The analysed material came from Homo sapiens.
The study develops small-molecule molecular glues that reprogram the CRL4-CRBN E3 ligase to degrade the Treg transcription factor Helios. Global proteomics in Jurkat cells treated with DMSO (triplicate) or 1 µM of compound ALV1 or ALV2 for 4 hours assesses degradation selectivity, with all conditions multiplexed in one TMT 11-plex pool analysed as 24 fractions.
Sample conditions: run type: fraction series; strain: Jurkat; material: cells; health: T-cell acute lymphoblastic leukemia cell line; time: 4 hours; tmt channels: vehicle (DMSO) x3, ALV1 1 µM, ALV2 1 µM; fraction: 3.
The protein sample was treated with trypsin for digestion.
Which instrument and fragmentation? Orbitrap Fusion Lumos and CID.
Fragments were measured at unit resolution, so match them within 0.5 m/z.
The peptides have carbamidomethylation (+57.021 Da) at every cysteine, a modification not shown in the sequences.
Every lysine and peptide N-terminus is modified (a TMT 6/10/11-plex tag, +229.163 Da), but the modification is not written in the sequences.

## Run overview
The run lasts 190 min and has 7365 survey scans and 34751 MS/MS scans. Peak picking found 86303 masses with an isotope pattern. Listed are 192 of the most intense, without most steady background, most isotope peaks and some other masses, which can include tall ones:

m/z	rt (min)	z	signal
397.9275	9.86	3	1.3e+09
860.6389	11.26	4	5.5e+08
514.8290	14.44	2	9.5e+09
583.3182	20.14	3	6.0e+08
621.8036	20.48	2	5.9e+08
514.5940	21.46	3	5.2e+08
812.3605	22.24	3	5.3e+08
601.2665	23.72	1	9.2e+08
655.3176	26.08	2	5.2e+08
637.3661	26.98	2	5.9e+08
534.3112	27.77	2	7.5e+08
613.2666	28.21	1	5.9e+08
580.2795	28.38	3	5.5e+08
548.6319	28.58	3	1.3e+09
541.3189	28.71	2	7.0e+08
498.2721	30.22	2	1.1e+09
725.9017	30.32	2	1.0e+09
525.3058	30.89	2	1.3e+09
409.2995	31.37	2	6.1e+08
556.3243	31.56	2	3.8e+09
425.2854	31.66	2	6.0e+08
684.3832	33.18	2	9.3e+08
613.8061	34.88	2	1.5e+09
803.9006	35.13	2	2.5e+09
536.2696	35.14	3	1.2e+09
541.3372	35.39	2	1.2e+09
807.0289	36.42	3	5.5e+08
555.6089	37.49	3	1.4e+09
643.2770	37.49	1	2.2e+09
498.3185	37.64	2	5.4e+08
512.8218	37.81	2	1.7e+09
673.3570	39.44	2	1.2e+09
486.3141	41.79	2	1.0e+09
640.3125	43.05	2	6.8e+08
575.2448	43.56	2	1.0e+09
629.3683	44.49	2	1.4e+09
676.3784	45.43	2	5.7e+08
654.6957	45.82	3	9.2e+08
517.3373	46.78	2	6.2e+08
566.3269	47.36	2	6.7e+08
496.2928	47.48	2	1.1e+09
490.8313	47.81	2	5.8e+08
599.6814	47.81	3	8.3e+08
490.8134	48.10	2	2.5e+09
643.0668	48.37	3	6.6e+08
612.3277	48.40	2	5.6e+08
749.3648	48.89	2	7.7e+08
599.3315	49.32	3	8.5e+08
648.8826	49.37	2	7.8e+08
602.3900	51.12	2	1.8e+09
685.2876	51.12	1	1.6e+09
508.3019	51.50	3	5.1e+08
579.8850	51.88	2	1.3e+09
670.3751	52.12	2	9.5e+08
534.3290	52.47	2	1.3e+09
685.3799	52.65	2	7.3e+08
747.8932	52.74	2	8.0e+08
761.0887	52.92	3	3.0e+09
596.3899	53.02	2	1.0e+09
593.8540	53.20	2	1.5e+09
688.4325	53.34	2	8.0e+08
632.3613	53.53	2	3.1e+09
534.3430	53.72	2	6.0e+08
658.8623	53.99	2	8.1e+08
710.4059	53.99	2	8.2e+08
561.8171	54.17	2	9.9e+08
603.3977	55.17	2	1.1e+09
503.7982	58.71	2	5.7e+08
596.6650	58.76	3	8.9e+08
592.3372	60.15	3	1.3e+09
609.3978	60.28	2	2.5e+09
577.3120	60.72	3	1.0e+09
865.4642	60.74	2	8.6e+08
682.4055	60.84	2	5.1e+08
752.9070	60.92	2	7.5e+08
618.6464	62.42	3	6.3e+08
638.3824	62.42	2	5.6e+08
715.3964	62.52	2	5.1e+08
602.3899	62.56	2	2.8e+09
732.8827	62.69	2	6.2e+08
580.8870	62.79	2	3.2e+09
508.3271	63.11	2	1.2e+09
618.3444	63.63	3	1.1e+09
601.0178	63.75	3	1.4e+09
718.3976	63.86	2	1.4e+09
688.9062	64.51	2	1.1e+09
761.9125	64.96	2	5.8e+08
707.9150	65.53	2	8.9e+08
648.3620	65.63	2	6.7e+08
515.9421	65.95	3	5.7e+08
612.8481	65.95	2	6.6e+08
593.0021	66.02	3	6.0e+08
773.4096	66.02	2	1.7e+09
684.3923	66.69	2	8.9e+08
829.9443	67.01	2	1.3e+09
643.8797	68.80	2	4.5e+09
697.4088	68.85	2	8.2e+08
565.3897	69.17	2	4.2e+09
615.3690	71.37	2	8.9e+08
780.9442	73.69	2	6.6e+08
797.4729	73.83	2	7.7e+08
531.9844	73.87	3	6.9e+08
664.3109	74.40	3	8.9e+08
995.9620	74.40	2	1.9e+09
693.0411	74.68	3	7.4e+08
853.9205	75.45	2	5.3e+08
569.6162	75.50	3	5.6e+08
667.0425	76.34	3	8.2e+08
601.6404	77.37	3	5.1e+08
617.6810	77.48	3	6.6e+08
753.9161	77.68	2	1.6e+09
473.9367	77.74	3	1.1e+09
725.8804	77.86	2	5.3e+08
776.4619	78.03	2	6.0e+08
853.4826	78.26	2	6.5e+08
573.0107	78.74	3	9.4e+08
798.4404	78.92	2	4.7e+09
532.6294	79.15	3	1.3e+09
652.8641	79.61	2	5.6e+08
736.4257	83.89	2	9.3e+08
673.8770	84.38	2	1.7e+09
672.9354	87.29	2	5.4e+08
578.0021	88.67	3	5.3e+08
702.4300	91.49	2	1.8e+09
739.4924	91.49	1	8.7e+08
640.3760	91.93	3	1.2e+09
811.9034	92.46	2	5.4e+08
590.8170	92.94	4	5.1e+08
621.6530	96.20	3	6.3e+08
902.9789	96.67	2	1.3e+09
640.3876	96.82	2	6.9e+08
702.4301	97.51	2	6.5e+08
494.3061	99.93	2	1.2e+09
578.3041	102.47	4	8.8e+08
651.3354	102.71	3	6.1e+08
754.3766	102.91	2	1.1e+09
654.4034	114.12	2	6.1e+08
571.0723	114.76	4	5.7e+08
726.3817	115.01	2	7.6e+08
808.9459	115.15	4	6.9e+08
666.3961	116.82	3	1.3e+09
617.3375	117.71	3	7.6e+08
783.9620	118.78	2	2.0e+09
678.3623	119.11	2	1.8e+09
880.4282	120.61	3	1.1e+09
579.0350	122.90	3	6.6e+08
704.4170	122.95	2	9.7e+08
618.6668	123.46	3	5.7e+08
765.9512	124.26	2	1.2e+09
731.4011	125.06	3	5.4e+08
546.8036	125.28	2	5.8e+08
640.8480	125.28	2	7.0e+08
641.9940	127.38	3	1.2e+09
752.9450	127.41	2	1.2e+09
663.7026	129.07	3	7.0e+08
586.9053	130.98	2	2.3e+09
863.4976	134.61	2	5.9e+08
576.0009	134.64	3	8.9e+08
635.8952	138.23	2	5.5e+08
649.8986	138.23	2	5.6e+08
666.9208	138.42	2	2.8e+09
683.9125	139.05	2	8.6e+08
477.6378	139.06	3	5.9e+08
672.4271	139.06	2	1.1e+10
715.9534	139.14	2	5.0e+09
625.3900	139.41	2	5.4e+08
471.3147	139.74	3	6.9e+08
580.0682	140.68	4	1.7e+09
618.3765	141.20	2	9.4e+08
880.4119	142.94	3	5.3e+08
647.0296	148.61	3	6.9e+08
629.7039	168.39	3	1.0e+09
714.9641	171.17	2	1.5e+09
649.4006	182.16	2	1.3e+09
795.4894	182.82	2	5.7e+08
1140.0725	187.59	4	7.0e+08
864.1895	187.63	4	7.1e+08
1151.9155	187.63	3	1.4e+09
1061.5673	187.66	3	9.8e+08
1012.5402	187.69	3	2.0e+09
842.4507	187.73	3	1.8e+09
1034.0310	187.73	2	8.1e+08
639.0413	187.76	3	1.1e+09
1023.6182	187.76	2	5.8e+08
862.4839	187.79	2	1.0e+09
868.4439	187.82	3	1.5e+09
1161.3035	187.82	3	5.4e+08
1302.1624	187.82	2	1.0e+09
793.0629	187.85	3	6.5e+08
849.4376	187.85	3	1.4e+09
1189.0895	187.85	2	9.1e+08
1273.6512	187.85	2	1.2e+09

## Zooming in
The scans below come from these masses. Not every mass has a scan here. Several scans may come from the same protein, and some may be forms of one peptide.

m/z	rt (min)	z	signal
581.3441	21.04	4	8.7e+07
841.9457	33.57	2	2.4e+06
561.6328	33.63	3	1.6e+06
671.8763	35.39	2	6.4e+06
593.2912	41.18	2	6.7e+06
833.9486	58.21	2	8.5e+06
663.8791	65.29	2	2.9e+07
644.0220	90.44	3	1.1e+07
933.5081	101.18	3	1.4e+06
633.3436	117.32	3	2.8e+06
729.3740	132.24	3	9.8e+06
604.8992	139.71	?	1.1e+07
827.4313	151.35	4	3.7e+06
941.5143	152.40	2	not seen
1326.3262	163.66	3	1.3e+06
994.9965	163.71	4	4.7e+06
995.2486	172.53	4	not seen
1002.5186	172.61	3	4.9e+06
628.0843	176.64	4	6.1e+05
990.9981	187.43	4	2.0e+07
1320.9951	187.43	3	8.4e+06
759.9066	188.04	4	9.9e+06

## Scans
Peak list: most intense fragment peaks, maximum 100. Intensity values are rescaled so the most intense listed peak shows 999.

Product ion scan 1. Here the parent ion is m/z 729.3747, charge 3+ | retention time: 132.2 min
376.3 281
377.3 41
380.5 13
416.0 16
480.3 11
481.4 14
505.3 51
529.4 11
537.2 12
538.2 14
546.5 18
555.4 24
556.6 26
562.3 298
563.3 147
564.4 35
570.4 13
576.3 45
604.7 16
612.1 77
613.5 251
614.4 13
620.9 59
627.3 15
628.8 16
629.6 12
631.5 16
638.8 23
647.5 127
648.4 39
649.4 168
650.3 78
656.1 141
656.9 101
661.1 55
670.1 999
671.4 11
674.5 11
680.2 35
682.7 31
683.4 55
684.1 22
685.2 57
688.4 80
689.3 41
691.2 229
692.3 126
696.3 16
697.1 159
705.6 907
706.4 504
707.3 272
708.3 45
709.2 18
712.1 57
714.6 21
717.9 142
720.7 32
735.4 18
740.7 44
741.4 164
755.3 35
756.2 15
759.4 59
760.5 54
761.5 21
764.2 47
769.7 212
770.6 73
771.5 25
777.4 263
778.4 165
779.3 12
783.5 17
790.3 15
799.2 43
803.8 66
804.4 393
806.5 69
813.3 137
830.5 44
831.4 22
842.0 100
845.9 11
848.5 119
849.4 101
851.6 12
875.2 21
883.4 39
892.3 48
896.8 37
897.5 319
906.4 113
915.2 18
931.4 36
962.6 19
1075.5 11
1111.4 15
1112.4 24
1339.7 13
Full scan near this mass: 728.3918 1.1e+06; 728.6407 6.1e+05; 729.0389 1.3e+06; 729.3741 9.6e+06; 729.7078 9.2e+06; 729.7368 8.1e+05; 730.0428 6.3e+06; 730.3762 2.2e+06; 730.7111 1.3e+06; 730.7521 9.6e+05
Likeliest peptide: HLFS[+79.9663]STENLAAGSWK [more likely than not]; else HLFSS[+79.9663]TENLAAGSWK [less likely]; else HLFSST[+79.9663]ENLAAGSWK [less likely]
Source protein: Rab11 family-interacting protein 1 (RAB11FIP1, Q6WKZ4)
Annotation for the first candidate: y1 376.3, y1 iso1 377.3, y2 562.3, y2 iso1 563.3, b8^2 613.5, b9-98^2 620.9, y3 649.4, y3 iso1 650.3, b9^2 670.1, b10^2 705.6, y4 706.4, y4 iso1 707.3, b11^2 740.7, y5-18 759.4, b12^2 769.7, y5 777.4, y5 iso1 778.4, b13^2 813.3, y6-18 830.5, y6 848.5, b14^2 906.4

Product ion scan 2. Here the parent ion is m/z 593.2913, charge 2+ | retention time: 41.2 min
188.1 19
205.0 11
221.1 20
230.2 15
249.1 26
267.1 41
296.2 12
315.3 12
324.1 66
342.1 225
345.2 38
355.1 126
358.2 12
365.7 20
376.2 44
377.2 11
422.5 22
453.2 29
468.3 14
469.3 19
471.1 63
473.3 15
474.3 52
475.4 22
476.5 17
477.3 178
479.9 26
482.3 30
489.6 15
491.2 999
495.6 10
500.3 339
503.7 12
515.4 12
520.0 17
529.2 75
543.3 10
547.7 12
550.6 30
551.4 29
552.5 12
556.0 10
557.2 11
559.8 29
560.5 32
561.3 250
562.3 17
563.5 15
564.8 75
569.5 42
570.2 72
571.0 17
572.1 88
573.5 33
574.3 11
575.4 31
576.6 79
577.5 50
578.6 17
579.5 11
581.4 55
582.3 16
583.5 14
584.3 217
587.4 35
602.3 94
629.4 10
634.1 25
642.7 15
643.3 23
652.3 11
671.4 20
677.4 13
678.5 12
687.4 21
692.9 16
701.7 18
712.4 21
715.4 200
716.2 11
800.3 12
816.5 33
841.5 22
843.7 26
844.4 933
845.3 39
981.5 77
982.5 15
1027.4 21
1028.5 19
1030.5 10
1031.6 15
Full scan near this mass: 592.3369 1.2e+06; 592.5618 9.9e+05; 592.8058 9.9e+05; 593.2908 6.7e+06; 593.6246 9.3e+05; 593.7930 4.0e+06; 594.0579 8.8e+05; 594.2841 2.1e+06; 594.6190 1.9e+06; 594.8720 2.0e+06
Likeliest peptide: DEQIEHW [almost certain]
Source protein: Lysine-specific histone demethylase 1A (KDM1A, O60341)
Annotation: y2-18 324.1, y2 342.1, b1 345.2, y3-18 453.2, y3 471.1, b2 474.3, b2 iso1 475.4, b6^2 491.2, y4 or b3-18 584.3, b3 602.3, a4 687.4, y5 712.4, b4 715.4, b4 iso1 716.2, a5 816.5, y6 841.5, b5 844.4, b5 iso1 845.3, b6 981.5, b6 iso1 982.5

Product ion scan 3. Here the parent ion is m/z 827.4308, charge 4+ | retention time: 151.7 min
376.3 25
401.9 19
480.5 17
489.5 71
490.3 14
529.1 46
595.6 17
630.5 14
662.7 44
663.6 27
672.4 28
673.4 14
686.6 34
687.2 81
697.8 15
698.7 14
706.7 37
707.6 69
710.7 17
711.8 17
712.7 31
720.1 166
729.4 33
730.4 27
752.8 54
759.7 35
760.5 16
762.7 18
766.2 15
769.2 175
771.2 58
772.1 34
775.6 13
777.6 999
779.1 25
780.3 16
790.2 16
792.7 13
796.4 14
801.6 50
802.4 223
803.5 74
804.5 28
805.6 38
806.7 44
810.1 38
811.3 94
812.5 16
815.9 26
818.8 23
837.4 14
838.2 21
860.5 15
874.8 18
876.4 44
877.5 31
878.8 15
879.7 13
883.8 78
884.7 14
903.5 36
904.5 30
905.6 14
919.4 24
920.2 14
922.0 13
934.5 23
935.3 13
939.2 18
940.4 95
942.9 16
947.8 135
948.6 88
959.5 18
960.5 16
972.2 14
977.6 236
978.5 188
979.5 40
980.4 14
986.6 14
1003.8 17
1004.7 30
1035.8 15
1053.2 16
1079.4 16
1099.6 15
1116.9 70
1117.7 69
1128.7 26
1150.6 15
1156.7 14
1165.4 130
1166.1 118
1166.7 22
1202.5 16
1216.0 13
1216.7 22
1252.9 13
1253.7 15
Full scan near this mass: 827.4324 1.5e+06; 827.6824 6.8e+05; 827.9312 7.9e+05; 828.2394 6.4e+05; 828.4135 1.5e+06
Likeliest peptide: QDAQGFTPPQLGASQQYASDFHNVLK via the M+1 peak [highly likely]; else QDAQGFTPPQLGASQ[+0.9840]QYASDFHNVLK [less likely]
Source protein: RIMS-binding protein 3A (RIMBP3, Q9UFD9) (or a close relative)
Annotation for the first candidate: y1 376.3, y2 489.5, y2 iso1 490.3, b4 672.4, b4 iso1 673.4, b5 729.4, b6 876.4, b6 iso1 877.5, y15^2 947.8, b7 977.6, b7 iso1 978.5, y19^2 1165.4

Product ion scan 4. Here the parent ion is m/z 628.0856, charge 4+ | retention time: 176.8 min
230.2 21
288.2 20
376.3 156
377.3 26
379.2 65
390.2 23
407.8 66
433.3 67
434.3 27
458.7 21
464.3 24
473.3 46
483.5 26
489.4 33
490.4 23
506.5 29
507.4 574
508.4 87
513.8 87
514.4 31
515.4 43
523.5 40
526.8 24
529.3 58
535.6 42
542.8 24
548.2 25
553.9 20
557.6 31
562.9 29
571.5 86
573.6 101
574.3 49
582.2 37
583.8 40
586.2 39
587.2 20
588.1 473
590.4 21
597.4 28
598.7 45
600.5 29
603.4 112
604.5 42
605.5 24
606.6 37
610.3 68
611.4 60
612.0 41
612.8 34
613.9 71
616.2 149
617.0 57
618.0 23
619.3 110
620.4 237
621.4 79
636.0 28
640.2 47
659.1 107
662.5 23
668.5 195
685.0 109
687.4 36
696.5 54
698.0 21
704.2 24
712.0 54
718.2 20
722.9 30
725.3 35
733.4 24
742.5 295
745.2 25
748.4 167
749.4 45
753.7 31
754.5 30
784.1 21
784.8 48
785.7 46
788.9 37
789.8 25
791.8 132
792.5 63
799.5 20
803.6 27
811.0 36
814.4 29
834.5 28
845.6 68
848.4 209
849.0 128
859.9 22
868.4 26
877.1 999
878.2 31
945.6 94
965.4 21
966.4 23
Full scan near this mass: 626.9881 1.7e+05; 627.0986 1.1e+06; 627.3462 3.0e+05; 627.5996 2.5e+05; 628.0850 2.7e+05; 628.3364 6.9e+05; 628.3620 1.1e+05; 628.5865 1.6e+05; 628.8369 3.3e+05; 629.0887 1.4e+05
Likeliest peptide: LFEEFRDSDDVLGHIMK [almost certain]
Source protein: Protein timeless homolog (TIMELESS, Q9UNS1)
Annotation: y1 376.3, y1 iso1 377.3, y2 507.4, y2 iso1 508.4, y7^2 513.8, y8^2 571.5, y13^3 588.1, y3-17 603.4, y3-17 iso1 604.5, b3 619.3, y3 620.4, y3 iso1 621.4, b9^2 685.0, b10^2 742.5, b4 748.4, b4 iso1 749.4, b11^2 791.8, y5 814.4, b12^2 848.4, b13^2 877.1, b14^2 945.6

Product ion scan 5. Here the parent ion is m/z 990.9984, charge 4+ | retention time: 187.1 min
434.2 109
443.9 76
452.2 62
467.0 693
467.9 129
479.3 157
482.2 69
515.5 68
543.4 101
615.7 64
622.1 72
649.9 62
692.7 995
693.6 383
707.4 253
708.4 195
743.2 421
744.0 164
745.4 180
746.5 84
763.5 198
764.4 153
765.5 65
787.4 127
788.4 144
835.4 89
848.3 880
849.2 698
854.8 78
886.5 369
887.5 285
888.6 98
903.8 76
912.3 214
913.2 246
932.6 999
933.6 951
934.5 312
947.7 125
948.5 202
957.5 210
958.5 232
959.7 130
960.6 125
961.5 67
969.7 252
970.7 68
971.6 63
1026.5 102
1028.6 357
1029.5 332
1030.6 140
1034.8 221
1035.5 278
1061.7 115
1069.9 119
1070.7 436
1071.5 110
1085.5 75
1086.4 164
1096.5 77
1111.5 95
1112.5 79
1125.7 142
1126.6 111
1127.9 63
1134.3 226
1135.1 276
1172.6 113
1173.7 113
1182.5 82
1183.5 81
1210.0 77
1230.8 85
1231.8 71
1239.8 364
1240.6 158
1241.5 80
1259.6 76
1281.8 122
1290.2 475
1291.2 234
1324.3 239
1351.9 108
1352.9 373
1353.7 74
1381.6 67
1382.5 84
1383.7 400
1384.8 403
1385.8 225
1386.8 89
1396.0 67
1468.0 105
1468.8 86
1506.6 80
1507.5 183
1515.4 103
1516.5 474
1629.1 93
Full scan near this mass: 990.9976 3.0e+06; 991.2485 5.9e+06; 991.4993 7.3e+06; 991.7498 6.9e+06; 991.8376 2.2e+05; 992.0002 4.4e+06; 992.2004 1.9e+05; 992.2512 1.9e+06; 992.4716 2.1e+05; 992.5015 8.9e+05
Likeliest peptide: GSYSYVAAGSSGNDYDLMAQPITPGPSIPGAPQPIPR [almost certain]
Source protein: Lysine-specific histone demethylase 1A (KDM1A, O60341)
Annotation: y9^2 467.0, y4 482.2, y14^2 692.7, y6 707.4, b5 787.4, y8 835.4, b6 886.5, y18^2 912.3, y9 932.6, y19^2 947.7, b7 957.5, b8 1028.6, b18^2 1034.8, y21^2 or b19^2 1069.9, b9 1085.5, b20^2 1134.3, b10 1172.6, b21-18^2 1173.7, b21^2 1182.5, b11 1259.6, y26^2 1351.9, y14 1383.7, y14 iso1 1384.8, b28^2 1515.4

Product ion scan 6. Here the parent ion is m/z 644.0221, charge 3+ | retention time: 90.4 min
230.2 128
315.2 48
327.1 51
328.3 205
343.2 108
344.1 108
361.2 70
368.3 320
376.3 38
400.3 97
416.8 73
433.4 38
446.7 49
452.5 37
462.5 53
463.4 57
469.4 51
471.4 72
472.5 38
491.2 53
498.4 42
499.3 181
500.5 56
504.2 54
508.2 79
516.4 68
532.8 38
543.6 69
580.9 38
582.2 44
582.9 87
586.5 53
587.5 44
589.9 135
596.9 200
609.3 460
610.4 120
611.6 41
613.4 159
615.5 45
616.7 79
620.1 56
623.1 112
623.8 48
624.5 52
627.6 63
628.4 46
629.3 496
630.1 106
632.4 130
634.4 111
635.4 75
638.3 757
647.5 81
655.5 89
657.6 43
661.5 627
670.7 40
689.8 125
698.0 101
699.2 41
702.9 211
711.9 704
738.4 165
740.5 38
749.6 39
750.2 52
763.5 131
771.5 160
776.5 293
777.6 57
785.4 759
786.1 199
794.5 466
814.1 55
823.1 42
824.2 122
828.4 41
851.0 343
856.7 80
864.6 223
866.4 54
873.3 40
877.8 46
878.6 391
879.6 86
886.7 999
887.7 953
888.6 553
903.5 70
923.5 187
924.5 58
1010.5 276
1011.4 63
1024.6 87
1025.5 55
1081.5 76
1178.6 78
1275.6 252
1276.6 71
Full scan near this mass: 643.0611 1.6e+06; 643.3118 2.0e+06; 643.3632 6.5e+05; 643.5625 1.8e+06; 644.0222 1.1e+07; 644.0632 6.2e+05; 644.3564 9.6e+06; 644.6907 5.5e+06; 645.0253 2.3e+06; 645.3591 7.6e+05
Likeliest peptide: LGVRPPASGQETFWR [almost certain]
Source protein: Protein timeless homolog (TIMELESS, Q9UNS1)
Annotation: a1 315.2, b4^2 328.3, b1 343.2, y2 361.2, b2 400.3, y7^2 462.5, a3 471.4, y3-17 491.2, b3 499.3, b3 iso1 500.5, y3 508.2, y10^2 589.9, b10^2 596.9, y4 609.3, y4 iso1 610.4, y11-18^2 629.3, b4 655.5, b11^2 661.5, b12-18^2 702.9, b12^2 711.9, y5 738.4, b13-18^2 776.5, b13^2 785.4, y14^2 794.5, y6 866.4, b14^2 878.6, b7-17 903.5, y7 923.5, y7 iso1 924.5, y8 1010.5, y8 iso1 1011.4, y9 1081.5, y10 1178.6, y11 1275.6, y11 iso1 1276.6

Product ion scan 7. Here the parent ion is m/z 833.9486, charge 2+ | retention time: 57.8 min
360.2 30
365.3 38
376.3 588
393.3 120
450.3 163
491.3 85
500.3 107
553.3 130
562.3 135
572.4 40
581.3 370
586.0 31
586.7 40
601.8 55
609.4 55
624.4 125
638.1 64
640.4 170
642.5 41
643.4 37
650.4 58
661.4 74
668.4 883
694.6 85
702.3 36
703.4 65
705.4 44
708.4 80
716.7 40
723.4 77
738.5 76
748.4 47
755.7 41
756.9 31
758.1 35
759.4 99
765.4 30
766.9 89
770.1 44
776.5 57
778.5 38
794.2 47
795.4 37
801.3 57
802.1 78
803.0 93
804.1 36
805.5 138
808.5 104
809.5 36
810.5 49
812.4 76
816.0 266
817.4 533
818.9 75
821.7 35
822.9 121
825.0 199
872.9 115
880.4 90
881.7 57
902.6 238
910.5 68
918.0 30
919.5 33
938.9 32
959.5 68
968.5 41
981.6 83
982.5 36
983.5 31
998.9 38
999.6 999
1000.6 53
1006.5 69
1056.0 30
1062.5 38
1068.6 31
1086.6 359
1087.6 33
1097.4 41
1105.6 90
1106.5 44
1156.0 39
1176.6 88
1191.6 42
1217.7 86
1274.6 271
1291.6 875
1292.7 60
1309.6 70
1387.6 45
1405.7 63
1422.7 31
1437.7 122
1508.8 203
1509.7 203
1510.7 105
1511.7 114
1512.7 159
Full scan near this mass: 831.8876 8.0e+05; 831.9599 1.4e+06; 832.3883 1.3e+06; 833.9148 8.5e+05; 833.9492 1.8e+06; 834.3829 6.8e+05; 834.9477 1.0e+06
Likeliest peptide: YGMSPPGSVADK [almost certain]
Source protein: Large ribosomal subunit protein uL24m (MRPL24, Q96A35)
Annotation: a1 365.3, y1 376.3, b1 393.3, b2 450.3, y2 491.3, y8^2 500.3, a3 553.3, y3 562.3, b3 581.3, y10^2 609.4, a4 640.4, b4-18 650.4, y4 661.4, b4 668.4, y5 748.4, b5 765.4, y6 805.5, parent-18^2 825.0, y7 902.6, b7 919.5, y8-18 981.6, y8 999.6, y8 iso1 1000.6, b8 1006.5, y9-18 1068.6, y9 1086.6, b9 1105.6, b9 iso1 1106.5, b10 1176.6, y10 1217.7, y11 1274.6, b11 1291.6, b11 iso1 1292.7

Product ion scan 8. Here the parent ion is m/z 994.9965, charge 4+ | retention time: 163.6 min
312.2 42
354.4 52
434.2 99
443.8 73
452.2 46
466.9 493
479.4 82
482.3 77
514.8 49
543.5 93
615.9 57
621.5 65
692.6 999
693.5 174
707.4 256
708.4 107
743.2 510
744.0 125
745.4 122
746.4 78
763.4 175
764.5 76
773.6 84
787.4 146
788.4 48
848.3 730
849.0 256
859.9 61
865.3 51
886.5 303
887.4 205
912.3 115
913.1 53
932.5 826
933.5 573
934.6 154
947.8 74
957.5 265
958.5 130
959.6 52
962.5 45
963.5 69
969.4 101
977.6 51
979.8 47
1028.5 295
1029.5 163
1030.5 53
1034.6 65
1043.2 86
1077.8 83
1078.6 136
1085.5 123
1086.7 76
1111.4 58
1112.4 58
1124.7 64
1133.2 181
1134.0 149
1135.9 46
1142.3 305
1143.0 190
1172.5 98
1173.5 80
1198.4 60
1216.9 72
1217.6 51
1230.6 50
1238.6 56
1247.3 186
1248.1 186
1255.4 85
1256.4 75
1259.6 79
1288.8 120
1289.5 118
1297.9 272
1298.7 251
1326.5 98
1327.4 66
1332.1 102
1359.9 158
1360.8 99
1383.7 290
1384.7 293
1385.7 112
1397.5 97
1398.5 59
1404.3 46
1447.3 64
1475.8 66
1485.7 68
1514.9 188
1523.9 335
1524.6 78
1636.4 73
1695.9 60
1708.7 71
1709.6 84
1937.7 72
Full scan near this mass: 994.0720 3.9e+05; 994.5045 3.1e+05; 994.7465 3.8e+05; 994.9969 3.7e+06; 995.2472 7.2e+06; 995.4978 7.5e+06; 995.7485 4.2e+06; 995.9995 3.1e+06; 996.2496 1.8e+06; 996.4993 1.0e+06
Relative to scan 5, the neutral mass is about 15.99 Da heavier. Recurring here: scan 5's b11, y4, y6, y9, y9^2, y14, y14^2 and y19^2. Moved by the same mass, divided by the ion's charge: scan 5's b20^2 to 1142.3, y26^2 to 1359.9.
Likeliest peptide: GSYSYVAAGSSGNDYDLM[+15.9949]AQPITPGPSIPGAPQPIPR [almost certain]
Source protein: Lysine-specific histone demethylase 1A (KDM1A, O60341)
Annotation: y6^2 354.4, y9^2 466.9, b7^2 479.4, y4 482.3, y14^2 692.6, y6 707.4, y6 iso1 708.4, y15^2 743.2, b5 787.4, b5 iso1 788.4, y17^2 848.3, b6 886.5, b6 iso1 887.4, y18^2 or b16^2 912.3, y9 932.5, y9 iso1 933.5, y19^2 947.8, b7 957.5, b7 iso1 958.5, b8 1028.5, b8 iso1 1029.5, y21^2 1077.8, b9 1085.5, b20-18^2 1133.2, b20^2 1142.3, b10 1172.5, b10 iso1 1173.5, y23^2 1216.9, b22^2 1247.3, b11 1259.6, b23-18^2 1288.8, b23^2 1297.9, y26^2 1359.9, y14 1383.7, y14 iso1 1384.7, b15 1708.7, b15 iso1 1709.6

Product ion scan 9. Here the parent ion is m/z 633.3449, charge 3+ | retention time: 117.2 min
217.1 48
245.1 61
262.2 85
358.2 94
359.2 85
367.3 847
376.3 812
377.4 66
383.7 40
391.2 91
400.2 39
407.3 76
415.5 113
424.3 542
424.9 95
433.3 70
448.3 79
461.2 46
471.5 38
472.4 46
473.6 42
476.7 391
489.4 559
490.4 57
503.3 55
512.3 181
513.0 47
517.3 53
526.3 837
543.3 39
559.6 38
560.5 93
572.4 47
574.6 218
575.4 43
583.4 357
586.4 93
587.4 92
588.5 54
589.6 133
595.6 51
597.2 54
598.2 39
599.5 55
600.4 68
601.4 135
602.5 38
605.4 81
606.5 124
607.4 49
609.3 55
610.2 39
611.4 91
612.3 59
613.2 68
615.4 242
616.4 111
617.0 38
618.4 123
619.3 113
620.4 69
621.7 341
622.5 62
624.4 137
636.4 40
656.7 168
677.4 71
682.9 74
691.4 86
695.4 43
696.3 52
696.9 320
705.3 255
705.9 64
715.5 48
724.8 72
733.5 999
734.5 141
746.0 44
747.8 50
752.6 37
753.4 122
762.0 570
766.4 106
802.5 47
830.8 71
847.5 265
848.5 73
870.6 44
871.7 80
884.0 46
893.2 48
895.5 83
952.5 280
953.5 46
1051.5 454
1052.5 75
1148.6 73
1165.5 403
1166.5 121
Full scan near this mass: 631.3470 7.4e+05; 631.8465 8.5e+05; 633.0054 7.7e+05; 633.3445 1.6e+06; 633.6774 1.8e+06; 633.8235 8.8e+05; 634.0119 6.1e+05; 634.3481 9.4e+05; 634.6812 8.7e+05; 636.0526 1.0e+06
Likeliest peptide: EPYM[+15.9949]EGVNPFIK [almost certain]
Source protein: Ras GTPase-activating protein 1 (RASA1, P20936)
Annotation: y1-18 358.2, y4^2 367.3, y1 376.3, y1 iso1 377.4, y5^2 424.3, y2-17 472.4, b6^2 476.7, y2 489.4, y2 iso1 490.4, b7^2 526.3, b8^2 583.4, b3-18 601.4, b3-18 iso1 602.5, y3-18 618.4, y3 636.4, b10^2 705.3, y4-18 715.5, y4 733.5, y4 iso1 734.5, b11^2 762.0, b4 766.4, y5 847.5, y5 iso1 848.5, b5 895.5, b6 952.5, b6 iso1 953.5, b7 1051.5, b7 iso1 1052.5, b8-17 1148.6, b8 1165.5, b8 iso1 1166.5

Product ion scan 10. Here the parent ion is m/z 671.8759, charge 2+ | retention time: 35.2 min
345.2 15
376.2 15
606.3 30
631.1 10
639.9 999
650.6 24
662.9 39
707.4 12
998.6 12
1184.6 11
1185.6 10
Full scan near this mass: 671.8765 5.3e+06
Likeliest peptide: DAYQM[+15.9949]LK [highly likely]
Source protein: ADP-ribosylation factor-binding protein GGA2 (GGA2, Q9UJY4)
Annotation: b1 345.2, y1 376.2, parent-18^2 662.9, b4 707.4

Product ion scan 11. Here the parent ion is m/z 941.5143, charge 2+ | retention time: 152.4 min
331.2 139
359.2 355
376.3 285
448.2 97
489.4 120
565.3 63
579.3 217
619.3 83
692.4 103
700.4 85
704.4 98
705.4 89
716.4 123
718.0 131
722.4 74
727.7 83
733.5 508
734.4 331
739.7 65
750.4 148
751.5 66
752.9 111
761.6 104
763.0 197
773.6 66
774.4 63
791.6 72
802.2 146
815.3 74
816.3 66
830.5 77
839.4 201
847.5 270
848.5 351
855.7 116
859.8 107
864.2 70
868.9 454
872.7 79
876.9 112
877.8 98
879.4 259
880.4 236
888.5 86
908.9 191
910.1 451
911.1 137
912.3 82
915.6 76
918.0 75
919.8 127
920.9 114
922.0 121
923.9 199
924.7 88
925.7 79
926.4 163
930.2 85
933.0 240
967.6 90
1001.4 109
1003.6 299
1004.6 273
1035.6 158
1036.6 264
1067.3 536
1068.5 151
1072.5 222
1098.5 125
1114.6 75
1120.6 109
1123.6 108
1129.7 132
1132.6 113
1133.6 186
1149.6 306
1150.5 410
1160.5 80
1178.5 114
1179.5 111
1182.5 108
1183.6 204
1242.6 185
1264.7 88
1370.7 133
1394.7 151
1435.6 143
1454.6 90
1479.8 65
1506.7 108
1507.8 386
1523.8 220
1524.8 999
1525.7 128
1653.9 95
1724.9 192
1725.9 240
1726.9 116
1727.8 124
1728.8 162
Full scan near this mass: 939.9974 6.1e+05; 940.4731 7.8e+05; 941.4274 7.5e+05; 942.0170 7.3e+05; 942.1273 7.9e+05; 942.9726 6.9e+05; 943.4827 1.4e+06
Compared with scan 9, the neutral mass is about 16.00 Da lighter. Shared peaks include that scan's y1, y2, y4 and y5. Shifted by that mass: scan 9's b4 to 750.4, b5 to 879.4, b7 to 1035.6, b8 to 1149.6.
Likeliest peptide: EPYMEGVNPFIK [almost certain]
Source protein: Ras GTPase-activating protein 1 (RASA1, P20936)
Annotation: a1 331.2, b1 359.2, y1 376.3, y2 489.4, b3 619.3, y4-17 716.4, a4 722.4, y4 733.5, b4 750.4, b4 iso1 751.5, y5-17 830.5, y5 847.5, b5 879.4, y7 1003.6, b7 1035.6, y8-18 1114.6, y8 1132.6, b8 1149.6, b11 1506.7, y11 1523.8

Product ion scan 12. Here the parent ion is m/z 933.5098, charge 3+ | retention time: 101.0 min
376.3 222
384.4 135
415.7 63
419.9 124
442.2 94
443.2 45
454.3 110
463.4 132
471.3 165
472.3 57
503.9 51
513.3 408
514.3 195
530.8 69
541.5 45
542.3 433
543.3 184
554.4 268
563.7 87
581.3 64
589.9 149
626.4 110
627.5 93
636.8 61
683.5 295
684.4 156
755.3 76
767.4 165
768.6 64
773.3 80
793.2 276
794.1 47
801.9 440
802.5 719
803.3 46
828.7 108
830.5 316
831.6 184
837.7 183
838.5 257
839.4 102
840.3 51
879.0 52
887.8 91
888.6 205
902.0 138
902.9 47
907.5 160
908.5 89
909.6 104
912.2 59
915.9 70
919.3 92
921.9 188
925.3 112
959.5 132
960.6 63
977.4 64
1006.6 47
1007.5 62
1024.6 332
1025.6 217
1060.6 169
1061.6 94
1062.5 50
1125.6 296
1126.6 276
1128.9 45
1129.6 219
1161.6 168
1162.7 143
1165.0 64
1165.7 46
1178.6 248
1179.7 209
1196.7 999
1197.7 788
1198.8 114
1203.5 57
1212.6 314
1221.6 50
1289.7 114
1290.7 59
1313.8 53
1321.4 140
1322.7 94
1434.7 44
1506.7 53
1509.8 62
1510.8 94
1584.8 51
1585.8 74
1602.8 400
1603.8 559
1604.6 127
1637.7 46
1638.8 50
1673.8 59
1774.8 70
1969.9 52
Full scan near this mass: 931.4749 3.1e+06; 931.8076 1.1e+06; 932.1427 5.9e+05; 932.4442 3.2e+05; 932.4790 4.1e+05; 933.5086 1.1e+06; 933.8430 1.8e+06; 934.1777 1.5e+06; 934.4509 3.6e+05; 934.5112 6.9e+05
Likeliest peptide: LQAPQASVTAPSEQTTEFGIHK [almost certain]
Source protein: Rab11 family-interacting protein 1 (RAB11FIP1, Q6WKZ4)
Annotation: y1 376.3, b5^2 384.4, y5^2 415.7, b6^2 419.9, b7^2 463.4, b2 471.3, b2 iso1 472.3, y2 513.3, y7^2 530.8, b3 542.3, b3 iso1 543.3, y8^2 581.3, y3 626.4, y4 683.5, y4 iso1 684.4, b13^2 755.3, b5 767.4, b5 iso1 768.6, y12^2 801.9, y5 830.5, y5 iso1 831.6, y13^2 837.7, b6 838.5, b6 iso1 839.4, y14-18^2 879.0, y14^2 887.8, b7-18 907.5, b7-18 iso1 908.5, y6 959.5, y6 iso1 960.6, b8-18 1006.6, b8 1024.6, b8 iso1 1025.6, y7 1060.6, y7 iso1 1061.6, b9 1125.6, y8 1161.6, y8 iso1 1162.7, b10-18 1178.6, b10 1196.7, b10 iso1 1197.7, y9 1289.7, y9 iso1 1290.7, b13 1509.8, y12-18 1584.8, y12-17 1585.8, y12 1602.8, b14 1637.7, b14 iso1 1638.8, y13 1673.8, y14 1774.8

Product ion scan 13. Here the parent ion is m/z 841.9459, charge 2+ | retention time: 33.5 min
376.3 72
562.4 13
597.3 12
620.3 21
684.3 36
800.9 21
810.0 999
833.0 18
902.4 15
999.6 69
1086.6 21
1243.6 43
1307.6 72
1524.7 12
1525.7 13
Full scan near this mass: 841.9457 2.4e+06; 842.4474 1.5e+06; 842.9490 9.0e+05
Against scan 7, the neutral mass is about 15.99 Da heavier. Recurring here: that scan's y1, y3, y8 and y9. Shifted by that mass: that scan's b3 to 597.3, b4 to 684.3, b11 to 1307.6.
Likeliest peptide: YGM[+15.9949]SPPGSVADK [highly likely]
Source protein: Large ribosomal subunit protein uL24m (MRPL24, Q96A35)
Annotation: y1 376.3, y3 562.4, b3 597.3, b4 684.3, y8 999.6, y9 1086.6, b11 1307.6

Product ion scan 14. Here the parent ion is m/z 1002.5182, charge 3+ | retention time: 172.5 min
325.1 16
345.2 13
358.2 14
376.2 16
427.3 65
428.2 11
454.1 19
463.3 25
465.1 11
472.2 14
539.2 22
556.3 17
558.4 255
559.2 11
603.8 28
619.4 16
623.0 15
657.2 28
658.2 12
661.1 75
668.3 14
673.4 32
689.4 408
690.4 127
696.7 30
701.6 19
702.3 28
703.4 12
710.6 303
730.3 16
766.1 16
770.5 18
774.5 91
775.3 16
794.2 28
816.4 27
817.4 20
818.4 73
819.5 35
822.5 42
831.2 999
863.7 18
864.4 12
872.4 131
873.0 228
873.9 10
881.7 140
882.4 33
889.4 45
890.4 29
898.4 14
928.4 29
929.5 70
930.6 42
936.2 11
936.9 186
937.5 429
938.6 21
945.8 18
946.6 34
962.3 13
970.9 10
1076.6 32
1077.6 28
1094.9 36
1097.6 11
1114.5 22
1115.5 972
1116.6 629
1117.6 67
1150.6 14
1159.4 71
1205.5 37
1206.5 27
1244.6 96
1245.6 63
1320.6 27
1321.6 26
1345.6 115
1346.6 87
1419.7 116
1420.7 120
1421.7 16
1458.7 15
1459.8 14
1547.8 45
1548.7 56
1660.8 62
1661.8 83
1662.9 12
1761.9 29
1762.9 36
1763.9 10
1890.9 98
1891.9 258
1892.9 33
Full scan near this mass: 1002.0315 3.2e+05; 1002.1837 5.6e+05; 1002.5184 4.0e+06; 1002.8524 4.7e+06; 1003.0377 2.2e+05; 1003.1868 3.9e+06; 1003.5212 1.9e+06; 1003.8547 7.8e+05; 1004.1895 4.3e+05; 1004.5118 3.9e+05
Likeliest peptide: QGSSLNLFEDVQITEPEAEPESK [almost certain]
Source protein: Rab11 family-interacting protein 1 (RAB11FIP1, Q6WKZ4)
Annotation: y2 463.3, y8^2 558.4, y10^2 673.4, y4 689.4, y4 iso1 690.4, b5 702.3, b5 iso1 703.4, b11^2 710.6, b12^2 774.5, b6 816.4, y5 818.4, y5 iso1 819.5, b13^2 831.2, y6-17 or b14-18^2 872.4, b14^2 881.7, y6 889.4, y6 iso1 890.4, b7 929.5, b7 iso1 930.6, b15-18^2 936.9, b8 1076.6, y8 1115.5, y8 iso1 1116.6, b9 1205.5, b9 iso1 1206.5, y9 1244.6, y9 iso1 1245.6, b10 1320.6, b10 iso1 1321.6, y10 1345.6, y10 iso1 1346.6, b11 1419.7, b11 iso1 1420.7, y11 1458.7, y11 iso1 1459.8, b12 1547.8, b13 1660.8, b14 1761.9, b14 iso1 1762.9, b15 1890.9

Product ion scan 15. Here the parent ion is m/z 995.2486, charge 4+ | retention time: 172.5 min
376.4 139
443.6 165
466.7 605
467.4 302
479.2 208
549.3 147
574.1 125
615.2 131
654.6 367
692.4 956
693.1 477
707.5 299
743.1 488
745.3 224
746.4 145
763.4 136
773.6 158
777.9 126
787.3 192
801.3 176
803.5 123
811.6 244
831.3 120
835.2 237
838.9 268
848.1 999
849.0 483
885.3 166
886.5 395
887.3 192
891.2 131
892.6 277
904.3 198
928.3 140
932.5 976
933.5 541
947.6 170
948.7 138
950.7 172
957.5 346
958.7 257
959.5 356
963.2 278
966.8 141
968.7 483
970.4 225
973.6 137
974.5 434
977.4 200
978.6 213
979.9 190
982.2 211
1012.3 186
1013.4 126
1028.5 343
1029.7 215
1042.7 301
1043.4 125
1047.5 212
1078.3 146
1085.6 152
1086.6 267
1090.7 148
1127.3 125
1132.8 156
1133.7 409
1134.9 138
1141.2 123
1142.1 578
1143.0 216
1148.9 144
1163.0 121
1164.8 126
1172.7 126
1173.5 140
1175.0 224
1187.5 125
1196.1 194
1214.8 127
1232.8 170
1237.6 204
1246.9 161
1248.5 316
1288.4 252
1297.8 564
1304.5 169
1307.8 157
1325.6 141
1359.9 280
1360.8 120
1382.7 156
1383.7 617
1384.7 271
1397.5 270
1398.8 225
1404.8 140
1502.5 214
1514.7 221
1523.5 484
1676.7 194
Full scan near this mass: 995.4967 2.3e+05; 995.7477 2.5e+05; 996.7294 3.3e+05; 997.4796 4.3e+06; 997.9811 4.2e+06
Likeliest peptide: GSYSYVAAGSSGNDYDLM[+15.9949]AQPITPGPSIPGAPQPIPR via the M+1 peak [highly likely]
Source protein: Lysine-specific histone demethylase 1A (KDM1A, O60341)
Annotation: y9^2 466.7, y14^2 692.4, y6 707.5, y15^2 743.1, y17^2 848.1, b6 886.5, b6 iso1 887.3, y9 932.5, y9 iso1 933.5, y19^2 947.6, b7 957.5, b7 iso1 958.7, b8 1028.5, b8 iso1 1029.7, b18^2 1042.7, b9 1085.6, y11 1132.8, b20^2 1142.1, b10 1172.7, b23^2 1297.8, y26^2 1359.9, y14 1383.7, y14 iso1 1384.7, b28^2 1523.5

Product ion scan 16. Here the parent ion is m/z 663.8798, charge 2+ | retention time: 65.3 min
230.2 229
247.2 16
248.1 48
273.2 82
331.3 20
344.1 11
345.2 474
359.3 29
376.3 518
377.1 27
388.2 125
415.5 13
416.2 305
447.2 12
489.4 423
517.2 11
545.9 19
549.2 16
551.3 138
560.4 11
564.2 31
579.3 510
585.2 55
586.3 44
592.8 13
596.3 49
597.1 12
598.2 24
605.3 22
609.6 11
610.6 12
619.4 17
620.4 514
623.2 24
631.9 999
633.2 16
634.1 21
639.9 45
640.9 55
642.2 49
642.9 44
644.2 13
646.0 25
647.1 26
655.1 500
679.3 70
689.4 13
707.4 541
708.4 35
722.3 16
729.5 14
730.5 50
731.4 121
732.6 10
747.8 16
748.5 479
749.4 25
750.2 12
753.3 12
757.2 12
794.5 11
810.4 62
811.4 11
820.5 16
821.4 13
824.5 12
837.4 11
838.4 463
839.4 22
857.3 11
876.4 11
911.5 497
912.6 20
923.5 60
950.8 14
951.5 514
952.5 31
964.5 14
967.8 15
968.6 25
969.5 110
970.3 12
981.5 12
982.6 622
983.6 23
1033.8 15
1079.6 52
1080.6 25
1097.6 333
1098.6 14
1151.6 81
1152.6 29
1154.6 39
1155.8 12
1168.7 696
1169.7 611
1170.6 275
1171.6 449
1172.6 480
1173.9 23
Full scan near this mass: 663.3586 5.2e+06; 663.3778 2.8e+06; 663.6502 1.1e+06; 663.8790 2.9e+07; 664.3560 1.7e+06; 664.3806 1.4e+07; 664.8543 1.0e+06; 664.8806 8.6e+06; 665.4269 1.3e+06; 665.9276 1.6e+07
Compared with scan 10, this peptide measures about 15.99 Da lighter. The peaks in common include scan 10's b1, b4 and y1.
Likeliest peptide: DAYQMLK [almost certain]
Source protein: ADP-ribosylation factor-binding protein GGA2 (GGA2, Q9UJY4)
Annotation: b1 345.2, y1-17 359.3, y1 376.3, y1 iso1 377.1, a2 388.2, b2 416.2, y2 489.4, a3 551.3, b3 579.3, y3 620.4, parent-18^2 655.1, a4 679.3, b4 707.4, b4 iso1 708.4, y4-18 730.5, y4-17 731.4, y4-17 iso1 732.6, y4 748.5, y4 iso1 749.4, a5 810.4, b5 838.4, b5 iso1 839.4, y5 911.5, y5 iso1 912.6, a6 923.5, b6 951.5, b6 iso1 952.5, y6 982.6, y6 iso1 983.6

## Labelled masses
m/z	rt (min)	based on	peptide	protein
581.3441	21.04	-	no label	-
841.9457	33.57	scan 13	YGM[+15.9949]SPPGSVADK	MRPL24
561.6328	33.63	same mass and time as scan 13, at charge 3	YGM[+15.9949]SPPGSVADK	MRPL24
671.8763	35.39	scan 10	DAYQM[+15.9949]LK	GGA2
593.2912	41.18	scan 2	DEQIEHW	KDM1A
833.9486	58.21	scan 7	YGMSPPGSVADK	MRPL24
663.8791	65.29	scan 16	DAYQMLK	GGA2
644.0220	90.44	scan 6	LGVRPPASGQETFWR	TIMELESS
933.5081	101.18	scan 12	LQAPQASVTAPSEQTTEFGIHK	RAB11FIP1
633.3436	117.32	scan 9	EPYM[+15.9949]EGVNPFIK	RASA1
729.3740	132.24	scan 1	HLFS[+79.9663]STENLAAGSWK (site uncertain)	RAB11FIP1
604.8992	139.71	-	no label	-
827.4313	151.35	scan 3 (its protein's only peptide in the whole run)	QDAQGFTPPQLGASQQYASDFHNVLK via the M+1 peak	RIMBP3 (or a close relative) (rests on one peptide)
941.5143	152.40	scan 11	EPYMEGVNPFIK	RASA1
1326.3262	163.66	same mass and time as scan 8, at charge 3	GSYSYVAAGSSGNDYDLM[+15.9949]AQPITPGPSIPGAPQPIPR	KDM1A
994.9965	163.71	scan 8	GSYSYVAAGSSGNDYDLM[+15.9949]AQPITPGPSIPGAPQPIPR	KDM1A
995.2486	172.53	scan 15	GSYSYVAAGSSGNDYDLM[+15.9949]AQPITPGPSIPGAPQPIPR via the M+1 peak	KDM1A
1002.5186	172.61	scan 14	QGSSLNLFEDVQITEPEAEPESK	RAB11FIP1
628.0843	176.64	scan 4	LFEEFRDSDDVLGHIMK	TIMELESS
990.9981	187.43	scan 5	GSYSYVAAGSSGNDYDLMAQPITPGPSIPGAPQPIPR	KDM1A
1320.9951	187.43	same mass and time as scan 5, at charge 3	GSYSYVAAGSSGNDYDLMAQPITPGPSIPGAPQPIPR	KDM1A
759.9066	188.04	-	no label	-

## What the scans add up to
- Scans 1, 12 and 14: 3 peptides of Rab11 family-interacting protein 1 (RAB11FIP1, Q6WKZ4). These scans cover residues 353-367, 498-520 and 1032-1053 of its 1283 residues.
- Scans 2, 5, 8 and 15: 2 peptides of Lysine-specific histone demethylase 1A (KDM1A, O60341). These scans cover residues 425-431 and 759-795 of its 852 residues.
- Scans 4 and 6: 2 peptides of Protein timeless homolog (TIMELESS, Q9UNS1). These scans cover residues 900-916 and 1067-1081 of its 1208 residues.